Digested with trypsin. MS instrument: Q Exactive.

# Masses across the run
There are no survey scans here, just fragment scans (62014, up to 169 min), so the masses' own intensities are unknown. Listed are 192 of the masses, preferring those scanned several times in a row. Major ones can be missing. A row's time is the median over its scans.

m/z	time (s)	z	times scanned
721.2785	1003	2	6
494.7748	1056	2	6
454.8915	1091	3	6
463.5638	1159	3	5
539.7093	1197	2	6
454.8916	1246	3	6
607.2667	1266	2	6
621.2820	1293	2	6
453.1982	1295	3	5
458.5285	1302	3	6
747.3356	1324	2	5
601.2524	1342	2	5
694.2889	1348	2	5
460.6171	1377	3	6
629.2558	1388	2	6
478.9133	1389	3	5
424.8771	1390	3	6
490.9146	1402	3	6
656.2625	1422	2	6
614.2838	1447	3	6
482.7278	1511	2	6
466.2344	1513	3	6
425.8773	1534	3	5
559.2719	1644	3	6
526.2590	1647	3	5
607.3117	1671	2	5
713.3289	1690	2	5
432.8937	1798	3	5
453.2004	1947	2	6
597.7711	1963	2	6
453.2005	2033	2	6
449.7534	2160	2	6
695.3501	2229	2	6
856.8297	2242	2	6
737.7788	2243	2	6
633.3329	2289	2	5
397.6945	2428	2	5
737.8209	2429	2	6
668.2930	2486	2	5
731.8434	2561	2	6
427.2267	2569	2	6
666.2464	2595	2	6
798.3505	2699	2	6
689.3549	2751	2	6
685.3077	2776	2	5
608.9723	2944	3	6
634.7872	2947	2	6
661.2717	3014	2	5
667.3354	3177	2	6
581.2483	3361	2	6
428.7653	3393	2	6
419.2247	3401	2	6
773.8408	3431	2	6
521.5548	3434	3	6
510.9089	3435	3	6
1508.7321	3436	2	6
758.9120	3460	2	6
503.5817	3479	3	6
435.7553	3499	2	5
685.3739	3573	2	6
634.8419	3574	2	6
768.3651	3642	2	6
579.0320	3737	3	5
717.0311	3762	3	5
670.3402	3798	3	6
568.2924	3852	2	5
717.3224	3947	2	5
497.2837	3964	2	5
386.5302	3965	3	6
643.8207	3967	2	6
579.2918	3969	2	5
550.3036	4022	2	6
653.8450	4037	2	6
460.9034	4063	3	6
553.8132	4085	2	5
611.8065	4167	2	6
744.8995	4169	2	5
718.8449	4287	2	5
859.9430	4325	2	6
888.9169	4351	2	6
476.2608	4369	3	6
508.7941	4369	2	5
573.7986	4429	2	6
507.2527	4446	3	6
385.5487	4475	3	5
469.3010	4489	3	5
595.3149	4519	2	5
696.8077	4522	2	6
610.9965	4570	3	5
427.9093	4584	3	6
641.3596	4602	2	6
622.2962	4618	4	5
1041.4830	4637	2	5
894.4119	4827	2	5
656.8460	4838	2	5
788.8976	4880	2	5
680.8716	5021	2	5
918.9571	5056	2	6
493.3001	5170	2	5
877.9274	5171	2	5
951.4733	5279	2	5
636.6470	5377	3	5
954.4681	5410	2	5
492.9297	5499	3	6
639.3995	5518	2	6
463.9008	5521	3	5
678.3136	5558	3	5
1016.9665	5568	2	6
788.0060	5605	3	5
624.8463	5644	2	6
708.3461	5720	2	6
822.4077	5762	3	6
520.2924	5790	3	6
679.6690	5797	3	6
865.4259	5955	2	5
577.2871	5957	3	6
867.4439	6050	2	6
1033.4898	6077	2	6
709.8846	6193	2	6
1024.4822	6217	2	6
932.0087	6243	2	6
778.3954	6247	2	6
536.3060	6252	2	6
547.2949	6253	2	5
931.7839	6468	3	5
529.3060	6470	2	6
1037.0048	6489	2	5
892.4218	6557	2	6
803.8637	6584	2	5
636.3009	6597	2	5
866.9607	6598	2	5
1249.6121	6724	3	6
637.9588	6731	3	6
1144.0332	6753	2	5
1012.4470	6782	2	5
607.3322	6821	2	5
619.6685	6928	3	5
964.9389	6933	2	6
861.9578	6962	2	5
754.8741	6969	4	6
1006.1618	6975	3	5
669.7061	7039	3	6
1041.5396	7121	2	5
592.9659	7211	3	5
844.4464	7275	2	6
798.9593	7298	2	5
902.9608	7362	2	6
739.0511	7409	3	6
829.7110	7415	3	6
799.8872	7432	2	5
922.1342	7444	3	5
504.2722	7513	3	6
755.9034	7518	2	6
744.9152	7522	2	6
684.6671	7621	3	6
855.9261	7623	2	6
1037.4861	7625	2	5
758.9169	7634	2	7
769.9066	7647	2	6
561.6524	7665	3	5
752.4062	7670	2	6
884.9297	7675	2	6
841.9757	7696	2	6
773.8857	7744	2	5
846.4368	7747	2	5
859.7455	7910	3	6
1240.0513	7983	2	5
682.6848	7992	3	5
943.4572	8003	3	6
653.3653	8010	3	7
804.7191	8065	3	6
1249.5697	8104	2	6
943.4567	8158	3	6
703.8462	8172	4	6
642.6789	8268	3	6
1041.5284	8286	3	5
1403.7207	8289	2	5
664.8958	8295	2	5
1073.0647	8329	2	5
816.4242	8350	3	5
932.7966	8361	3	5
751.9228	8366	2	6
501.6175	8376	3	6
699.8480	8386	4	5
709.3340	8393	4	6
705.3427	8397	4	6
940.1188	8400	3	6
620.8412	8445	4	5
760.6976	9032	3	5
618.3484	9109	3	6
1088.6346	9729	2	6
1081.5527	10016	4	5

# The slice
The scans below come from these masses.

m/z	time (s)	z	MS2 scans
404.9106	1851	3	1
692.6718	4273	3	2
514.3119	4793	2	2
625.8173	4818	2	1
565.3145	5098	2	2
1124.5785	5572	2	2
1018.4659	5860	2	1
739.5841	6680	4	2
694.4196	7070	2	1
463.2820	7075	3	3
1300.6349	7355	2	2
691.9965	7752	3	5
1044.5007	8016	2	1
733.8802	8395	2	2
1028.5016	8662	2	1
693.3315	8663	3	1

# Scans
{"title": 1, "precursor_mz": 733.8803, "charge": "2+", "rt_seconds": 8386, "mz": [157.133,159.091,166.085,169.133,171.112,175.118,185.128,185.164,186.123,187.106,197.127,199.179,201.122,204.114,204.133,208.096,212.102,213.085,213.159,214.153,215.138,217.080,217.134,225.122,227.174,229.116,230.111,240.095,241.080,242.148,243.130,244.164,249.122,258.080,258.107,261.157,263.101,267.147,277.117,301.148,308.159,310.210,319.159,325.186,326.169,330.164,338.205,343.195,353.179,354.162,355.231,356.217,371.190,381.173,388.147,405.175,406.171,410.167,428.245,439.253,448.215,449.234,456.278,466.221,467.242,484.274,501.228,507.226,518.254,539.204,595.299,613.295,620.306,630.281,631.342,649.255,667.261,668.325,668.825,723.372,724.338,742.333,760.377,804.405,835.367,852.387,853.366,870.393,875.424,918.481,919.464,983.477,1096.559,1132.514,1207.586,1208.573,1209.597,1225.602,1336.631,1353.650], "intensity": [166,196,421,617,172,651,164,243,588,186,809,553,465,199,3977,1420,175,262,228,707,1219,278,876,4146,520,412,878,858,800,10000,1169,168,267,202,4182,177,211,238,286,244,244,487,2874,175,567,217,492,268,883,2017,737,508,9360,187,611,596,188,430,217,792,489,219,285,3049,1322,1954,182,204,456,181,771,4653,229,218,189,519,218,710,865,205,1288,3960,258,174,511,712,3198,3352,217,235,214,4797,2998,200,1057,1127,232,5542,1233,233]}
Peptide call: IQELLQEFFDGK
Match confidence: almost certain, 99%
Could also be: none close
Ions assigned: 242.148 = b2, 371.190 = b3, 1225.602 = y10, 983.477 = y8, 613.295 = y5, 258.107 = int QE, 225.122 = b2-NH3, 204.133 = y2, 742.333 = y6, 870.393 = y7, 853.366 = y7-NH3, 466.221 = y4, 1096.559 = y9, 319.159 = y3, 354.162 = b3-NH3, 484.274 = b4, 467.242 = b4-NH3, 1336.631 = y11-NH3, 215.138 = int EL-CO, 243.130 = int EL, 1208.573 = y10-NH3, 1207.586 = y10-H2O, 353.179 = b3-H2O, 230.111 = int QE-CO, 668.825 = y11-NH3^2, 240.095 = int QE-H2O, 355.231 = int LLQ, 852.387 = y7-H2O, 668.325 = y11-H2O^2, 214.153 = a2, 405.175 = int QEF, 186.123 = y2-H2O, 199.179 = int LL-CO, 227.174 = int LL, 356.217 = int ELL, 338.205 = int ELL-H2O, 448.215 = y4-H2O, 518.254 = int LQEF, 410.167 = int FFD, 277.117 = int EF, 456.278 = a4, 343.195 = a3, 249.122 = int EF-CO, 301.148 = y3-H2O, 1353.650 = y11, 263.101 = int FD, 187.106 = y2-NH3

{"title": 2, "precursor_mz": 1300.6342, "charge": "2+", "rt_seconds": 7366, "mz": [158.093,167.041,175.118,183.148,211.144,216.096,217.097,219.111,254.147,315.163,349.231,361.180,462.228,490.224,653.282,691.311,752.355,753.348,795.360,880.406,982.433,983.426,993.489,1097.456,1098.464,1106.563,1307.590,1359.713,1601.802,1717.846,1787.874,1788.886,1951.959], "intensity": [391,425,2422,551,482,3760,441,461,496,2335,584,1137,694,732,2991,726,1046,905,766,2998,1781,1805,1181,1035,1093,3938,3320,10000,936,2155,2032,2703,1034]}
Peptide call: SQVFSTYADNQPGVLIQVYEGER
Match confidence: almost certain, 99%
Could also be: none close
Ions assigned: 1359.713 = y12, 1106.563 = y9, 216.096 = b2, 880.406 = y7, 653.282 = y5, 1788.886 = y16+i, 175.118 = y1, 315.163 = b3, 1787.874 = y16, 993.489 = y8, 361.180 = y3, 752.355 = y6, 1601.802 = y14, 795.360 = b7-H2O, 490.224 = y4, 462.228 = b4, 254.147 = int PGV, 217.097 = b2+i, 158.093 = y1-NH3

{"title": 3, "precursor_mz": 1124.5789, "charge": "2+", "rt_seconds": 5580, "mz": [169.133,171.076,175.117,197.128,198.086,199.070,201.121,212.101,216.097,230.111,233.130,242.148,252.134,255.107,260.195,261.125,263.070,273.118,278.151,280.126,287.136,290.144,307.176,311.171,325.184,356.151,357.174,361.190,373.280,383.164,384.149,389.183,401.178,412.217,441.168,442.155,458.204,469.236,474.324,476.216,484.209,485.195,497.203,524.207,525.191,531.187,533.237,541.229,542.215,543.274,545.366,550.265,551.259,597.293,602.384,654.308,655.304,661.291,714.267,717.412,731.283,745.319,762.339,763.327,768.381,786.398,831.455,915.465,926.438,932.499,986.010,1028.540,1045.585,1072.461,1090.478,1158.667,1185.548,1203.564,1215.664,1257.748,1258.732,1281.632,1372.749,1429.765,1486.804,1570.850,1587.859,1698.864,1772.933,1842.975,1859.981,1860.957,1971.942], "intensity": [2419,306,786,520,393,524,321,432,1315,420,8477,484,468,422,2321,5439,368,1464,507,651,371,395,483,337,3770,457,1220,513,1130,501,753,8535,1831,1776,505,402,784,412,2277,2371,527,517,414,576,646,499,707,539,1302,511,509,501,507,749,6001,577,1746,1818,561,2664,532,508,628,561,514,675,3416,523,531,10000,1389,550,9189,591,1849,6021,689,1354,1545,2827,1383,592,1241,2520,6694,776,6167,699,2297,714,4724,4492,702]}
Peptide call: KM[Oxidation]LVDDIGDVTITNDGATILK
Match confidence: highly likely, 90%
Could also be: none close
Ions assigned: 932.499 = y9, 1045.585 = y10, 602.384 = y6, 831.455 = y8, 717.412 = y7, 260.195 = y2, 474.324 = y4, 373.280 = y3, 1971.942 = b19-NH3, 915.465 = y9-NH3, 545.366 = y5, 212.101 = int GAT-H2O, 230.111 = int GAT

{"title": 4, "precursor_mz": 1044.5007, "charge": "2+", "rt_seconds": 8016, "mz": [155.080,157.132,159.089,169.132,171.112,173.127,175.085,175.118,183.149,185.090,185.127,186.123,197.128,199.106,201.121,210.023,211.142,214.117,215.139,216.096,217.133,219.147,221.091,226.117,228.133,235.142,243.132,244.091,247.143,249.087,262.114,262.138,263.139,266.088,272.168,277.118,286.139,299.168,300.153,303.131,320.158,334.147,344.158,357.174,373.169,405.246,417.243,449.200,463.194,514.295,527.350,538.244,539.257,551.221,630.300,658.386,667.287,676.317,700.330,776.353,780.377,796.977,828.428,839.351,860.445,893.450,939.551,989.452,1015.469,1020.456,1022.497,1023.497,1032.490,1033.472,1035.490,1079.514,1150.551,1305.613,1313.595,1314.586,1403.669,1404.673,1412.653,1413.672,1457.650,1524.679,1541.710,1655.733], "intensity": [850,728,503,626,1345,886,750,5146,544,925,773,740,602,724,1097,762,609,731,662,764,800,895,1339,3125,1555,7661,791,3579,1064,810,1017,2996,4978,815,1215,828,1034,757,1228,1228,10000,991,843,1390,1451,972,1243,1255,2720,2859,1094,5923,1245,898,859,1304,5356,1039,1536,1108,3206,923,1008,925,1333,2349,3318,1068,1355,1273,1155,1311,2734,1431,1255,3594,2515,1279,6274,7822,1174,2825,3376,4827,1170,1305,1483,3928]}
Peptide call: VYGLDQVM[Dioxidation]AGELLEFEDK
Match confidence: highly likely, 90%
Could also be: none close
Ions assigned: 320.158 = b3, 235.142 = a2, 1313.595 = y11, 538.244 = y4, 667.287 = y5, 263.139 = b2, 1655.733 = y14, 1079.514 = y9, 244.091 = int DQ, 1412.653 = y12, 780.377 = y6, 262.138 = y2, 1404.673 = b13-NH3, 1150.551 = y10, 893.450 = y7, 228.133 = int QV, 373.169 = y3-H2O, 357.174 = int LDQ, 171.112 = int GL, 221.091 = int YG, 1023.497 = y8+i, 449.200 = int YGLD, 1035.490 = precursor-H2O^2, 300.153 = int GEL, 1403.669 = b13-H2O, 1022.497 = y8, 676.317 = b6, 286.139 = int GLD, 277.118 = int EF, 243.132 = int EL, 216.096 = int DQ-CO, 215.139 = int EL-CO

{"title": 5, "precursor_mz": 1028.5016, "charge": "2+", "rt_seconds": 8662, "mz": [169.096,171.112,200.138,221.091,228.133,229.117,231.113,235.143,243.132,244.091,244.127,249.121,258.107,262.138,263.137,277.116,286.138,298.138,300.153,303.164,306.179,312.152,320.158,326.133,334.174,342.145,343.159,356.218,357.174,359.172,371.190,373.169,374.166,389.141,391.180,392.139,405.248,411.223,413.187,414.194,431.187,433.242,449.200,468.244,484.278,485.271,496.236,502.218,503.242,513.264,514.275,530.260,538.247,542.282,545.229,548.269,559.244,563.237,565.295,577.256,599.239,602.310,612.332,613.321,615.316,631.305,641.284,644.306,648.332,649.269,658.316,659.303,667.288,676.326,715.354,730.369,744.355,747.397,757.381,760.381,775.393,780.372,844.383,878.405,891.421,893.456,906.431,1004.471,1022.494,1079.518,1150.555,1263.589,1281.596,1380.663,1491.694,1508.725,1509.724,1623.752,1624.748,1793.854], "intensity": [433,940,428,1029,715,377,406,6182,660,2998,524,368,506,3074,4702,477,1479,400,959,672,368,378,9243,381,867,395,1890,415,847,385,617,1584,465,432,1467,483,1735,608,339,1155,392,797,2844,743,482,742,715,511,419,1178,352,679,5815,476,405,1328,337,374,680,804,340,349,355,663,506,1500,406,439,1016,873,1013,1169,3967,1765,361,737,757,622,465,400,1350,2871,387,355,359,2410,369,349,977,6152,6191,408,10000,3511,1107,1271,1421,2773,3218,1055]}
Compared with scan 4, this peptide measures about 32.00 Da lighter. The peaks in common include scan 4's y2, y4, y5, y6, y7, y8, y9 and y10. Shifted by that mass: that scan's y11 to 1281.596, y12 to 1380.663, y14 to 1623.752.
Peptide call: VYGLDQVMAGELLEFEDK
Match confidence: almost certain, 99%
Could also be: none close
Ions assigned: 1281.596 = y11, 320.158 = b3, 1150.555 = y10, 235.143 = a2, 1079.518 = y9, 538.247 = y4, 263.137 = b2, 667.288 = y5, 1380.663 = y12, 1624.748 = y14+i, 262.138 = y2, 244.091 = int DQ, 780.372 = y6, 449.200 = int YGLD, 1623.752 = y14, 893.456 = y7, 343.159 = int DQV, 676.326 = b6, 405.248 = a4, 373.169 = y3-H2O, 286.138 = int GLD, 391.180 = y3, 1509.724 = y13+i, 775.393 = b7, 548.269 = b5, 1508.725 = y13, 659.303 = b6-NH3, 414.194 = int GLDQ, 1491.694 = y13-NH3, 1793.854 = y16, 221.091 = int YG, 648.332 = a6, 658.316 = b6-H2O, 1022.494 = y8, 300.153 = int GEL, 171.112 = int GL, 334.174 = int YGL, 357.174 = int LDQ, 433.242 = b4, 228.133 = int QV, 530.260 = b5-H2O, 243.132 = int EL, 747.397 = a7, 371.190 = int AGEL, 244.127 = y2-H2O, 258.107 = int AGE, 277.116 = int EF, 757.381 = b7-H2O, 200.138 = int QV-CO, 356.218 = int ELL, 1263.589 = y11-H2O, 231.113 = int VM, 359.172 = int QVM, 229.117 = int LD, 906.431 = b8, 249.121 = int EF-CO

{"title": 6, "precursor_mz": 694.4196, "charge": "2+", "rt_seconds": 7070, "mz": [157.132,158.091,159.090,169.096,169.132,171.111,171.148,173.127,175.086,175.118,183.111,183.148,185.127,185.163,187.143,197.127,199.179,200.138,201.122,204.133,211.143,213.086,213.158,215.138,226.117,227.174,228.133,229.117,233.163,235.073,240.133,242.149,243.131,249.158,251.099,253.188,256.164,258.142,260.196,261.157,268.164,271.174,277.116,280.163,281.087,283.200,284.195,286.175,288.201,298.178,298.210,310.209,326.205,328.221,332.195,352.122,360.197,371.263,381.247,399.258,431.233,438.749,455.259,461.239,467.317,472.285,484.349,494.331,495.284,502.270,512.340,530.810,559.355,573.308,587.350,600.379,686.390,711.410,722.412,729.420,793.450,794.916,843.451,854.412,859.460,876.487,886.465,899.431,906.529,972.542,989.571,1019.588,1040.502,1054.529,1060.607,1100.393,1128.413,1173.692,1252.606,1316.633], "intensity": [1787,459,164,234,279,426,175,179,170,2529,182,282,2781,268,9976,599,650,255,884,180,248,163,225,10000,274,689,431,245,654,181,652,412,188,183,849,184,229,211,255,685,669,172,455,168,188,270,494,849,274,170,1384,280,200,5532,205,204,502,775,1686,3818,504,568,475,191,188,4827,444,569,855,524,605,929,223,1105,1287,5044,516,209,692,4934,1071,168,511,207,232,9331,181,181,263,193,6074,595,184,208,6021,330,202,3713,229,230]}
Peptide call: TLLALFEKPSLR
Match confidence: almost certain, 99%
Could also be: none close
Ions assigned: 215.138 = b2, 187.143 = a2, 876.487 = y7, 989.571 = y8, 1060.607 = y9, 328.221 = b3, 600.379 = y5, 729.420 = y6, 472.285 = y4, 399.258 = b4, 1173.692 = y10, 185.127 = int LA, 175.118 = y1, 157.132 = int LA-CO, 381.247 = b4-H2O, 298.210 = int LLA, 587.350 = y10^2, 530.810 = y9^2, 201.122 = int SL, 495.284 = y8^2, 371.263 = a4, 227.174 = int LL, 261.157 = int LF, 233.163 = int LF-CO, 240.133 = int EK-H2O, 199.179 = int LL-CO, 512.340 = b5, 197.127 = b2-H2O, 494.331 = b5-H2O, 438.749 = y7^2, 455.259 = y4-NH3, 158.091 = y1-NH3, 277.116 = int FE, 484.349 = a5, 310.209 = b3-H2O, 288.201 = y2, 859.460 = y7-NH3, 258.142 = int EK, 711.410 = y6-H2O, 332.195 = int ALF, 972.542 = y8-NH3, 461.239 = int ALFE, 183.111 = int SL-H2O, 173.127 = int SL-CO, 271.174 = y2-NH3

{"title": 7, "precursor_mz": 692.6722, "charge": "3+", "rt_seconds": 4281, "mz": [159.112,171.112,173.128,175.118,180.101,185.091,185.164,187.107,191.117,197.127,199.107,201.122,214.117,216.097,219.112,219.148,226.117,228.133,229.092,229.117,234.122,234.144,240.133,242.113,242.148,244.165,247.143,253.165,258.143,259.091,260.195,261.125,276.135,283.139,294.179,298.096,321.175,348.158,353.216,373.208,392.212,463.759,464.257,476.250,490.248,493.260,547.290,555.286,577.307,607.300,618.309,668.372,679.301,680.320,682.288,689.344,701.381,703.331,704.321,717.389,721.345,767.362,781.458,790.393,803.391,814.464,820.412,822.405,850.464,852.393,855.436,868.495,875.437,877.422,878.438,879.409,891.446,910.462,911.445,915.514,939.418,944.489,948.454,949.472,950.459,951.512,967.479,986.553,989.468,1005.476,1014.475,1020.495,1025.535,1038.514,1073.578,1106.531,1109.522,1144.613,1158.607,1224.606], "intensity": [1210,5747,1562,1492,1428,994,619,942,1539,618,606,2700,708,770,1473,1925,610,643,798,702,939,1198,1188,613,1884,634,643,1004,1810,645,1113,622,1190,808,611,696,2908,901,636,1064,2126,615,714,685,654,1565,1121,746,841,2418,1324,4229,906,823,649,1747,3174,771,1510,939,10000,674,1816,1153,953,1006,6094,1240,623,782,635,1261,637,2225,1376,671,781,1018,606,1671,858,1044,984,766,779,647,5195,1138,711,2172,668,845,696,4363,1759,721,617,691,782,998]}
Peptide call: AVSIMKAC[Trioxidation]SVAFVNNTASSK
Match confidence: about even, 60%
Could also be: none close
Ions assigned: 721.345 = y7, 820.412 = y8, 171.112 = b2, 967.479 = y9, 1038.514 = y10, 321.175 = y3, 201.122 = int SI, 607.300 = y6, 392.212 = y4, 219.148 = int FV-CO, 258.143 = b3, 493.260 = y5, 173.128 = int SI-CO, 191.117 = int AF-CO, 704.321 = y7-NH3, 219.112 = int AF, 159.112 = int VS-CO, 234.144 = y2, 240.133 = b3-H2O, 1224.606 = y12, 803.391 = y8-NH3, 187.107 = int VS, 679.301 = y13-H2O^2, 939.418 = b9, 229.092 = int NN, 852.393 = b8, 950.459 = y9-NH3, 703.331 = y7-H2O, 216.097 = int NT, 949.472 = y9-H2O, 214.117 = int VN, 247.143 = int FV, 353.216 = b4-H2O, 1109.522 = b11

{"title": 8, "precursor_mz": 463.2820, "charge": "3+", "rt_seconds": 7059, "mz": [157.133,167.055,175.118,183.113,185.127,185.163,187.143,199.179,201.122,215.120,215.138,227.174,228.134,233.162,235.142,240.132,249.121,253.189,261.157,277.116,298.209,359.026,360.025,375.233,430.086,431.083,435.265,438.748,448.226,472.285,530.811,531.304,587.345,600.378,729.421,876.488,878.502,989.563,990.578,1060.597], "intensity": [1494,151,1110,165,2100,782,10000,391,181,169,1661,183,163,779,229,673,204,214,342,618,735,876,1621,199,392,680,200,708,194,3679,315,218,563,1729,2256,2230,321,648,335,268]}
The same neutral mass as scan 6, at another charge and at about the same time. Recurring here: scan 6's y4, y5, y6, y7, y7^2, y8, y9^2 and y10^2.
Peptide call: TLLALFEKPSLR
Match confidence: almost certain, 99%
Could also be: none close
Ions assigned: 187.143 = a2, 472.285 = y4, 729.421 = y6, 876.488 = y7, 185.127 = int LA, 600.378 = y5, 215.138 = b2, 157.133 = int LA-CO, 175.118 = y1, 233.162 = int LF-CO, 298.209 = int LLA, 438.748 = y7^2, 989.563 = y8, 277.116 = int FE, 587.345 = y10^2, 199.179 = int LL-CO, 261.157 = int LF, 530.811 = y9^2, 249.121 = int FE-CO, 375.233 = y3, 227.174 = int LL, 201.122 = int SL, 183.113 = int SL-H2O, 228.134 = y4-NH3^2

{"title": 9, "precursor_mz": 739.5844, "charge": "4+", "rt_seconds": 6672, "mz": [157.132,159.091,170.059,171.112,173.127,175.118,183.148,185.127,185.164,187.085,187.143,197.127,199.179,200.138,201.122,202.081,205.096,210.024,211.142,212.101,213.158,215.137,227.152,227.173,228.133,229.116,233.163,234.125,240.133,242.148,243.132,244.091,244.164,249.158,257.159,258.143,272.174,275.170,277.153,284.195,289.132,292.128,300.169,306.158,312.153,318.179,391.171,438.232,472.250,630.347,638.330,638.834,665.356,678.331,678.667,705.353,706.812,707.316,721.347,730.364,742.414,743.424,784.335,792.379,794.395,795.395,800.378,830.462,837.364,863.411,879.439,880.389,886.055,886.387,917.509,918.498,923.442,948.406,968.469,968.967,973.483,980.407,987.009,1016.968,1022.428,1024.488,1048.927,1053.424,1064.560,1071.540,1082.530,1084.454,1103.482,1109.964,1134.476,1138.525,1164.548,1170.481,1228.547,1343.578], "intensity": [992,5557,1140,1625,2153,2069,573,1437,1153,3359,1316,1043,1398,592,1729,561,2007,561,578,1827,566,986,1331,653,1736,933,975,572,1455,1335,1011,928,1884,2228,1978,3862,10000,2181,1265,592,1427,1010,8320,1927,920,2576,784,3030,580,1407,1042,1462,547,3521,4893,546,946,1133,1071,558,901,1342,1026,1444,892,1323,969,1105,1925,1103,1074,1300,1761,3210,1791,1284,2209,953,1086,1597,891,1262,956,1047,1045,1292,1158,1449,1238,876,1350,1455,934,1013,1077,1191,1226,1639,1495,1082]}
Peptide call: IWFGLATAHDFESHDGM[Oxidation]TEENLYQK
Match confidence: highly likely, 90%
Could also be: none close
Ions assigned: 272.174 = a2, 300.169 = b2, 159.091 = Imm-W, 258.143 = y2-NH3, 886.387 = y23^3+i, 438.232 = y3, 318.179 = int FGL, 923.442 = y7, 275.170 = y2, 257.159 = y2-H2O, 886.055 = y23^3, 1228.547 = y10, 242.148 = int GLA, 1024.488 = y8, 1164.548 = y10-CH4SO, 1343.578 = y11, 1134.476 = y19^2, 784.335 = y13^2, 794.395 = y6, 665.356 = y5

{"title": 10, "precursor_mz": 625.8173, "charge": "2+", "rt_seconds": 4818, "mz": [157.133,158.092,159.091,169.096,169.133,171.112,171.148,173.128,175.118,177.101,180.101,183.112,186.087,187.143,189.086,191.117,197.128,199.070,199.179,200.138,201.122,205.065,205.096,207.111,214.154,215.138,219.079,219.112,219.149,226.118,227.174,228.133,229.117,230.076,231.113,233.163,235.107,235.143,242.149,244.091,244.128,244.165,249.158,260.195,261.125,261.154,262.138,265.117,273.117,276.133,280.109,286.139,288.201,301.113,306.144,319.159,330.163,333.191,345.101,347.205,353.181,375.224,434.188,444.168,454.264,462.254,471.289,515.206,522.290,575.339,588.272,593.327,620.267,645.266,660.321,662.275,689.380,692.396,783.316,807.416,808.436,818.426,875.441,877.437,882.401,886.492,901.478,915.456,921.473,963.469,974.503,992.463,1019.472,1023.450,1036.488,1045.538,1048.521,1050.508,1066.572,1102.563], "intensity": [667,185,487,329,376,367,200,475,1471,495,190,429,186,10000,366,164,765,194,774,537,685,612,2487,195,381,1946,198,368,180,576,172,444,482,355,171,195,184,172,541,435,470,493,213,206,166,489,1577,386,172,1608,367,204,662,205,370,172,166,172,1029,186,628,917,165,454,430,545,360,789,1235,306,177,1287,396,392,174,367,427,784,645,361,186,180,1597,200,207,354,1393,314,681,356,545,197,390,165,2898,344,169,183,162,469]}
Peptide call: TIDNDVAFIDK
Match confidence: almost certain, 99%
Could also be: none close
Ions assigned: 187.143 = a2, 1036.488 = y9, 215.138 = b2, 262.138 = y2, 593.327 = y5, 522.290 = y4, 345.101 = int DND, 375.224 = y3, 692.396 = y6, 197.128 = b2-H2O, 921.473 = y8, 244.128 = y2-H2O, 444.168 = int DNDV, 1019.472 = y9-NH3, 807.416 = y7, 286.139 = int DVA, 330.163 = b3

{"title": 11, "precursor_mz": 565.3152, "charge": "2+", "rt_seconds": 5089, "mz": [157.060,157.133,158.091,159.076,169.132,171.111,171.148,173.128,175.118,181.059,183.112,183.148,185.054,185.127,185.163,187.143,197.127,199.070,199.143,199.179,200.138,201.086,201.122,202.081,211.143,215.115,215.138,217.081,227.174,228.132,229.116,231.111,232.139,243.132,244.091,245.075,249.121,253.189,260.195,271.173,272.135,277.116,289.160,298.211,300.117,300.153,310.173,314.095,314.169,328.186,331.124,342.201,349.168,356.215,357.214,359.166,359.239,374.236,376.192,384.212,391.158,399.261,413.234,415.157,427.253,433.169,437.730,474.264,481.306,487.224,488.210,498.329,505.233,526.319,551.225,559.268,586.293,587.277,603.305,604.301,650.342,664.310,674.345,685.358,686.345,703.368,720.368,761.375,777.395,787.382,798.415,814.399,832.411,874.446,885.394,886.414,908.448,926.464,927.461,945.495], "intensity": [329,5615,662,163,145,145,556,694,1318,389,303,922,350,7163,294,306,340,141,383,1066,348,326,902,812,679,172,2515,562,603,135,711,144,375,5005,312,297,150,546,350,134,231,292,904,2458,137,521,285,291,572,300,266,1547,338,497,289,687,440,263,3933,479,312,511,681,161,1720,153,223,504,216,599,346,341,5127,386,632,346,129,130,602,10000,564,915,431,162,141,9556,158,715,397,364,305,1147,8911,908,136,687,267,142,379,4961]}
Peptide call: ALLEVVESGGR
Match confidence: almost certain, 99%
Could also be: none close
Ions assigned: 604.301 = y6, 703.368 = y7, 832.411 = y8, 185.127 = b2, 157.133 = a2, 505.233 = y5, 243.132 = int LE, 945.495 = y9, 376.192 = y4, 215.138 = int LE-CO, 298.211 = b3, 427.253 = b4, 342.201 = int LEV, 175.118 = y1, 814.399 = y8-H2O, 199.179 = int LL-CO, 289.160 = y3, 201.122 = int EV-CO, 202.081 = int SGG, 229.116 = int EV, 359.166 = y4-NH3, 158.091 = y1-NH3, 227.174 = int LL, 487.224 = y5-H2O, 217.081 = int ES, 171.148 = int VV-CO, 399.261 = a4, 356.215 = int LLE, 526.319 = b5, 199.143 = int VV, 232.139 = y2, 488.210 = y5-NH3, 498.329 = a5, 328.186 = int EVV, 310.173 = int EVV-H2O, 331.124 = int ESGG, 272.135 = y3-NH3, 215.115 = y2-NH3, 685.358 = y7-H2O, 686.345 = y7-NH3, 199.070 = int ES-H2O, 587.277 = y6-NH3, 586.293 = y6-H2O

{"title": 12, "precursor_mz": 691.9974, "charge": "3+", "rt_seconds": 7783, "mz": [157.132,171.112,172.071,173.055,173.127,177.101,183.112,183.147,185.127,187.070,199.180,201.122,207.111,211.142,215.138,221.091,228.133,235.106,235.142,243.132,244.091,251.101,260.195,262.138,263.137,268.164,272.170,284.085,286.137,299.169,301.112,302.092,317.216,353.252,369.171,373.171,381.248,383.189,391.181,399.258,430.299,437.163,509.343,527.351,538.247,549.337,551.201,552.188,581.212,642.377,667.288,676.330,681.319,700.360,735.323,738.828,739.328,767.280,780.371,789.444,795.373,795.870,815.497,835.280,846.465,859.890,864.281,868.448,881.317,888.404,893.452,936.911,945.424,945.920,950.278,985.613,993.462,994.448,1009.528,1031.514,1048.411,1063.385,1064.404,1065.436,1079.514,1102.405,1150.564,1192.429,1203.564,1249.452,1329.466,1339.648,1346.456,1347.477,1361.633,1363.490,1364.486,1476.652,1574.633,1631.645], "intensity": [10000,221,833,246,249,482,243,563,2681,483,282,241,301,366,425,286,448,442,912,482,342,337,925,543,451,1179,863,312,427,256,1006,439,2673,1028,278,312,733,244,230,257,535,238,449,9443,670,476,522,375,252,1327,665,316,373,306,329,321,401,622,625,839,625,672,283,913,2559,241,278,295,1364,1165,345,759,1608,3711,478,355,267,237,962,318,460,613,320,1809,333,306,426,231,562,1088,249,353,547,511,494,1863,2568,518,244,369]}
Peptide call: VYGLDQVM[Oxidation]AGELLEFEDK with an M+2 precursor
Match confidence: about even, 45%
Could also be: VYGLDQ[Deamidated]VM[Oxidation]AGELLEFEDK with an M+1 precursor (about even, 45%)
Ions assigned (top candidate): 235.142 = a2, 538.247 = y4, 667.288 = y5, 780.371 = y6, 262.138 = y2, 263.137 = b2, 893.452 = y7, 1079.514 = y9, 676.330 = b6, 373.171 = y3-H2O, 993.462 = b9, 391.181 = y3

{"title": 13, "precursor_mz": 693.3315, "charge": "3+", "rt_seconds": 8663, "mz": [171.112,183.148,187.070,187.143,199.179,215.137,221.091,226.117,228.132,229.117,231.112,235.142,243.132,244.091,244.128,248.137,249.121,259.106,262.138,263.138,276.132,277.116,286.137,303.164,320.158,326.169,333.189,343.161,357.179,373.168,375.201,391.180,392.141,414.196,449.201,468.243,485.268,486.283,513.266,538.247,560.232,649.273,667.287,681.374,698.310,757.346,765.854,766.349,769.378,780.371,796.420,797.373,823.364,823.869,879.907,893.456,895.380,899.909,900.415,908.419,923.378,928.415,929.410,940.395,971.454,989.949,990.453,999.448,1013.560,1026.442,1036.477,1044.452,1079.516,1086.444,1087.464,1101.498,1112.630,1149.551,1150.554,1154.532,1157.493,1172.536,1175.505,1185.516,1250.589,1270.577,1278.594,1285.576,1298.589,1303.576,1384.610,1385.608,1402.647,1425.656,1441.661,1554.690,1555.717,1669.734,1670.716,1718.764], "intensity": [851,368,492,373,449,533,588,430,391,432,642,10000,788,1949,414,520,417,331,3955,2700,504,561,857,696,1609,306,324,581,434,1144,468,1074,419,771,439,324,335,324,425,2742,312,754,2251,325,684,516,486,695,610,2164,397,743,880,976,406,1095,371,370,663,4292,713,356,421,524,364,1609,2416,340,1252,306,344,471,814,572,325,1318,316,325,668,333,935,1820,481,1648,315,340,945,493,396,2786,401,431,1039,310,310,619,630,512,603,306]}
Relative to scan 5, the neutral mass is about 21.98 Da heavier. Shared peaks include scan 5's y2, y3, y4, y5, y6, y7, y9 and y10. Moved by the same mass: scan 5's b6 to 698.310, b7 to 797.373, b8 to 928.415.
Peptide call: VYGLDQVMAGELLEFEDK + a sodium ion in place of a proton (+21.982 Da) (site open)
Match confidence: highly likely, 90%
Could also be: none close
Ions assigned: 235.142 = a2, 908.419 = y16^2, 262.138 = y2, 538.247 = y4, 263.138 = b2, 990.453 = y17^2+i, 667.287 = y5, 780.371 = y6, 1185.516 = b11, 320.158 = b3, 989.949 = y17^2, 373.168 = y3-H2O, 893.456 = y7, 391.180 = y3, 823.869 = y14^2+i, 823.364 = y14^2, 171.112 = int GL, 1079.516 = y9, 243.132 = int EL, 649.273 = y5-H2O, 797.373 = b7, 698.310 = b6, 1150.554 = y10, 900.415 = a8, 769.378 = a7, 221.091 = int YG, 277.116 = int EF, 215.137 = int EL-CO, 187.070 = int GE, 392.141 = int FED, 249.121 = int EF-CO, 244.128 = y2-H2O, 879.907 = y15^2, 1298.589 = b12, 228.132 = int QV, 899.909 = y16-NH3^2, 971.454 = a9, 928.415 = b8, 999.448 = b9, 259.106 = int EF-H2O

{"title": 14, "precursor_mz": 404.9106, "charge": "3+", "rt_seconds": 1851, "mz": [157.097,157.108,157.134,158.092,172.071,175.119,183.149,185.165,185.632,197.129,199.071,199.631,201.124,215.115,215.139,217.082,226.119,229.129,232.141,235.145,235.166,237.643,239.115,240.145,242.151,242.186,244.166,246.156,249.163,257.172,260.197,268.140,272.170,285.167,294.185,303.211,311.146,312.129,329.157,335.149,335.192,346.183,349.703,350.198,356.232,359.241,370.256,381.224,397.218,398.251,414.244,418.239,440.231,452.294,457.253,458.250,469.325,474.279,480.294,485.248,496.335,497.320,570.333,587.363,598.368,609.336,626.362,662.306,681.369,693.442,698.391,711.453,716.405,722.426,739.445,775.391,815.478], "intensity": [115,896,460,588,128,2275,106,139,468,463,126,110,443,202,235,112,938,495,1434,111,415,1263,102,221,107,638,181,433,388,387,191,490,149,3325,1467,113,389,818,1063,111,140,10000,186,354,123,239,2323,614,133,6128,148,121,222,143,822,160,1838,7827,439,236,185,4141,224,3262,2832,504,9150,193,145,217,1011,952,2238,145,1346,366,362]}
Peptide call: RQLVELKNGR
Match confidence: almost certain, 99%
Could also be: none close
Ions assigned: 346.183 = y3, 626.362 = b5, 474.279 = y4, 398.251 = b3, 497.320 = b4, 285.167 = b2, 587.363 = y5, 598.368 = a5, 370.256 = a3, 175.119 = y1, 716.405 = y6, 469.325 = a4, 294.185 = y5^2, 232.141 = y2, 739.445 = b6, 237.643 = y4^2, 329.157 = y3-NH3, 698.391 = y6-H2O, 711.453 = a6, 157.108 = y1-H2O, 457.253 = y4-NH3, 242.186 = int LK, 381.224 = b3-NH3, 158.092 = y1-NH3, 609.336 = b5-NH3, 229.129 = y4-NH3^2, 268.140 = b2-NH3, 480.294 = b4-NH3, 249.163 = b4^2, 257.172 = a2, 815.478 = y7, 570.333 = y5-NH3, 215.115 = y2-NH3, 349.703 = y6-H2O^2, 722.426 = b6-NH3, 172.071 = int NG, 356.232 = int LKN, 199.631 = b3^2, 242.151 = int QL

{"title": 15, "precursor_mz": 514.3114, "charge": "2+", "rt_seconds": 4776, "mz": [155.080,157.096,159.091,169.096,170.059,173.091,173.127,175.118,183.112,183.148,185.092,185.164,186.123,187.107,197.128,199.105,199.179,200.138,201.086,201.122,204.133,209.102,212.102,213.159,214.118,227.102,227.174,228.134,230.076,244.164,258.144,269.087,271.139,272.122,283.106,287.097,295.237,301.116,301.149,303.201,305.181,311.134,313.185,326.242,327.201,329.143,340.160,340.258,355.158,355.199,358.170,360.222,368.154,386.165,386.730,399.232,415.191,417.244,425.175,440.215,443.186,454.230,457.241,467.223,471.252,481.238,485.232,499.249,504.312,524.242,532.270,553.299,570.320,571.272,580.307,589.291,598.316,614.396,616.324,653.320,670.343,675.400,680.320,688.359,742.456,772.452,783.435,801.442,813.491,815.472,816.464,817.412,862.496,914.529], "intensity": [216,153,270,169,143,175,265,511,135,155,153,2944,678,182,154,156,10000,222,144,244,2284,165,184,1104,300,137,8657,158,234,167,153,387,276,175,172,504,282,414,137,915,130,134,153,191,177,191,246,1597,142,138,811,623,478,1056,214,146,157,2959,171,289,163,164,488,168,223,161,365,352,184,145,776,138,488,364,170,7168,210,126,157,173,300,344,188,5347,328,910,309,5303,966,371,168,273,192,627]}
Peptide call: LLLVGDGGVGK
Match confidence: more likely than not, 65%
Could also be: LILVGDGGVGK (less likely, 35%)
Ions assigned (top candidate): 199.179 = a2, 227.174 = b2, 589.291 = y7, 688.359 = y8, 801.442 = y9, 417.244 = y5, 185.164 = int LV-CO, 204.133 = y2, 340.258 = b3, 213.159 = int LV, 303.201 = y3, 532.270 = y6, 186.123 = y2-H2O, 914.529 = y10, 360.222 = y4, 287.097 = int GDGG, 783.435 = y9-H2O, 670.343 = y8-H2O, 214.118 = int GGV, 271.139 = int GGVG, 230.076 = int GDG, 326.242 = int LLV, 329.143 = int VGDG, 187.107 = y2-NH3, 272.122 = int VGD, 157.096 = int VG

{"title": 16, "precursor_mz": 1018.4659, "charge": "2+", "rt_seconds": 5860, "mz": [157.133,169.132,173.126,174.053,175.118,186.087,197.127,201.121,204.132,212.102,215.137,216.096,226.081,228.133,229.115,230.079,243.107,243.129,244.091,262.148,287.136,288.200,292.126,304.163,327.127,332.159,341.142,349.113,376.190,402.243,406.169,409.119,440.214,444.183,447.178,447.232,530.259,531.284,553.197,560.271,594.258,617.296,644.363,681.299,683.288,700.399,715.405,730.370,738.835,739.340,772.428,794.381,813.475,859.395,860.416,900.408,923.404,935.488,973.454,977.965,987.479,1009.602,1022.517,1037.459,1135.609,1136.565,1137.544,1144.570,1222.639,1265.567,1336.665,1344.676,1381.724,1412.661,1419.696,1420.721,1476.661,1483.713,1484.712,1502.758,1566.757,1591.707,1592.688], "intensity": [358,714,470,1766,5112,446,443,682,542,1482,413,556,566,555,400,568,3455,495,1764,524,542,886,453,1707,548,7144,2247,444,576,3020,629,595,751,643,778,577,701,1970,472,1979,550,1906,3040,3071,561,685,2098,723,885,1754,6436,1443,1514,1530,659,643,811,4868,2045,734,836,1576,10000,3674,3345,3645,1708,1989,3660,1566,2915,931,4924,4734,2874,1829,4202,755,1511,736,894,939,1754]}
Peptide call: IW[Dioxidation]LDPNEVNEISM[Oxidation]ANSR
Match confidence: highly likely, 90%
Could also be: none close
Ions assigned: 332.159 = b2, 175.118 = y1, 1412.661 = y13-CH4SO, 1476.661 = y13, 1037.459 = y9, 681.299 = y6, 341.142 = int PNE, 560.271 = b4, 617.296 = y6-CH4SO, 304.163 = a2, 1265.567 = y11, 794.381 = y7, 1591.707 = y14, 738.835 = y13^2, 923.404 = y8, 440.214 = int LDPN, 900.408 = b7, 447.232 = y4, 376.190 = y3, 594.258 = y5, 327.127 = int DPN, 262.148 = y2

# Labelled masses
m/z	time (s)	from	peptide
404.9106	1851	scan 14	RQLVELKNGR
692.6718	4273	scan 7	AVSIMKAC[Trioxidation]SVAFVNNTASSK (uncertain)
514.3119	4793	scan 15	LLLVGDGGVGK (I or L uncertain)
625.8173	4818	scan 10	TIDNDVAFIDK
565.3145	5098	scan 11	ALLEVVESGGR
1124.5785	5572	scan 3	KM[Oxidation]LVDDIGDVTITNDGATILK
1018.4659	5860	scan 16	IW[Dioxidation]LDPNEVNEISM[Oxidation]ANSR
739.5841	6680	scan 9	IWFGLATAHDFESHDGM[Oxidation]TEENLYQK
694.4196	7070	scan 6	TLLALFEKPSLR
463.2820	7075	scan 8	TLLALFEKPSLR
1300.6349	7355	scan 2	SQVFSTYADNQPGVLIQVYEGER
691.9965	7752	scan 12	VYGLDQVM[Oxidation]AGELLEFEDK with an M+2 precursor (uncertain)
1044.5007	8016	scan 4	VYGLDQVM[Dioxidation]AGELLEFEDK
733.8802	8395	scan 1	IQELLQEFFDGK
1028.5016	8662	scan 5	VYGLDQVMAGELLEFEDK
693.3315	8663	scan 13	VYGLDQVMAGELLEFEDK with a sodium ion in place of a proton (+21.982 Da) (unlocalised)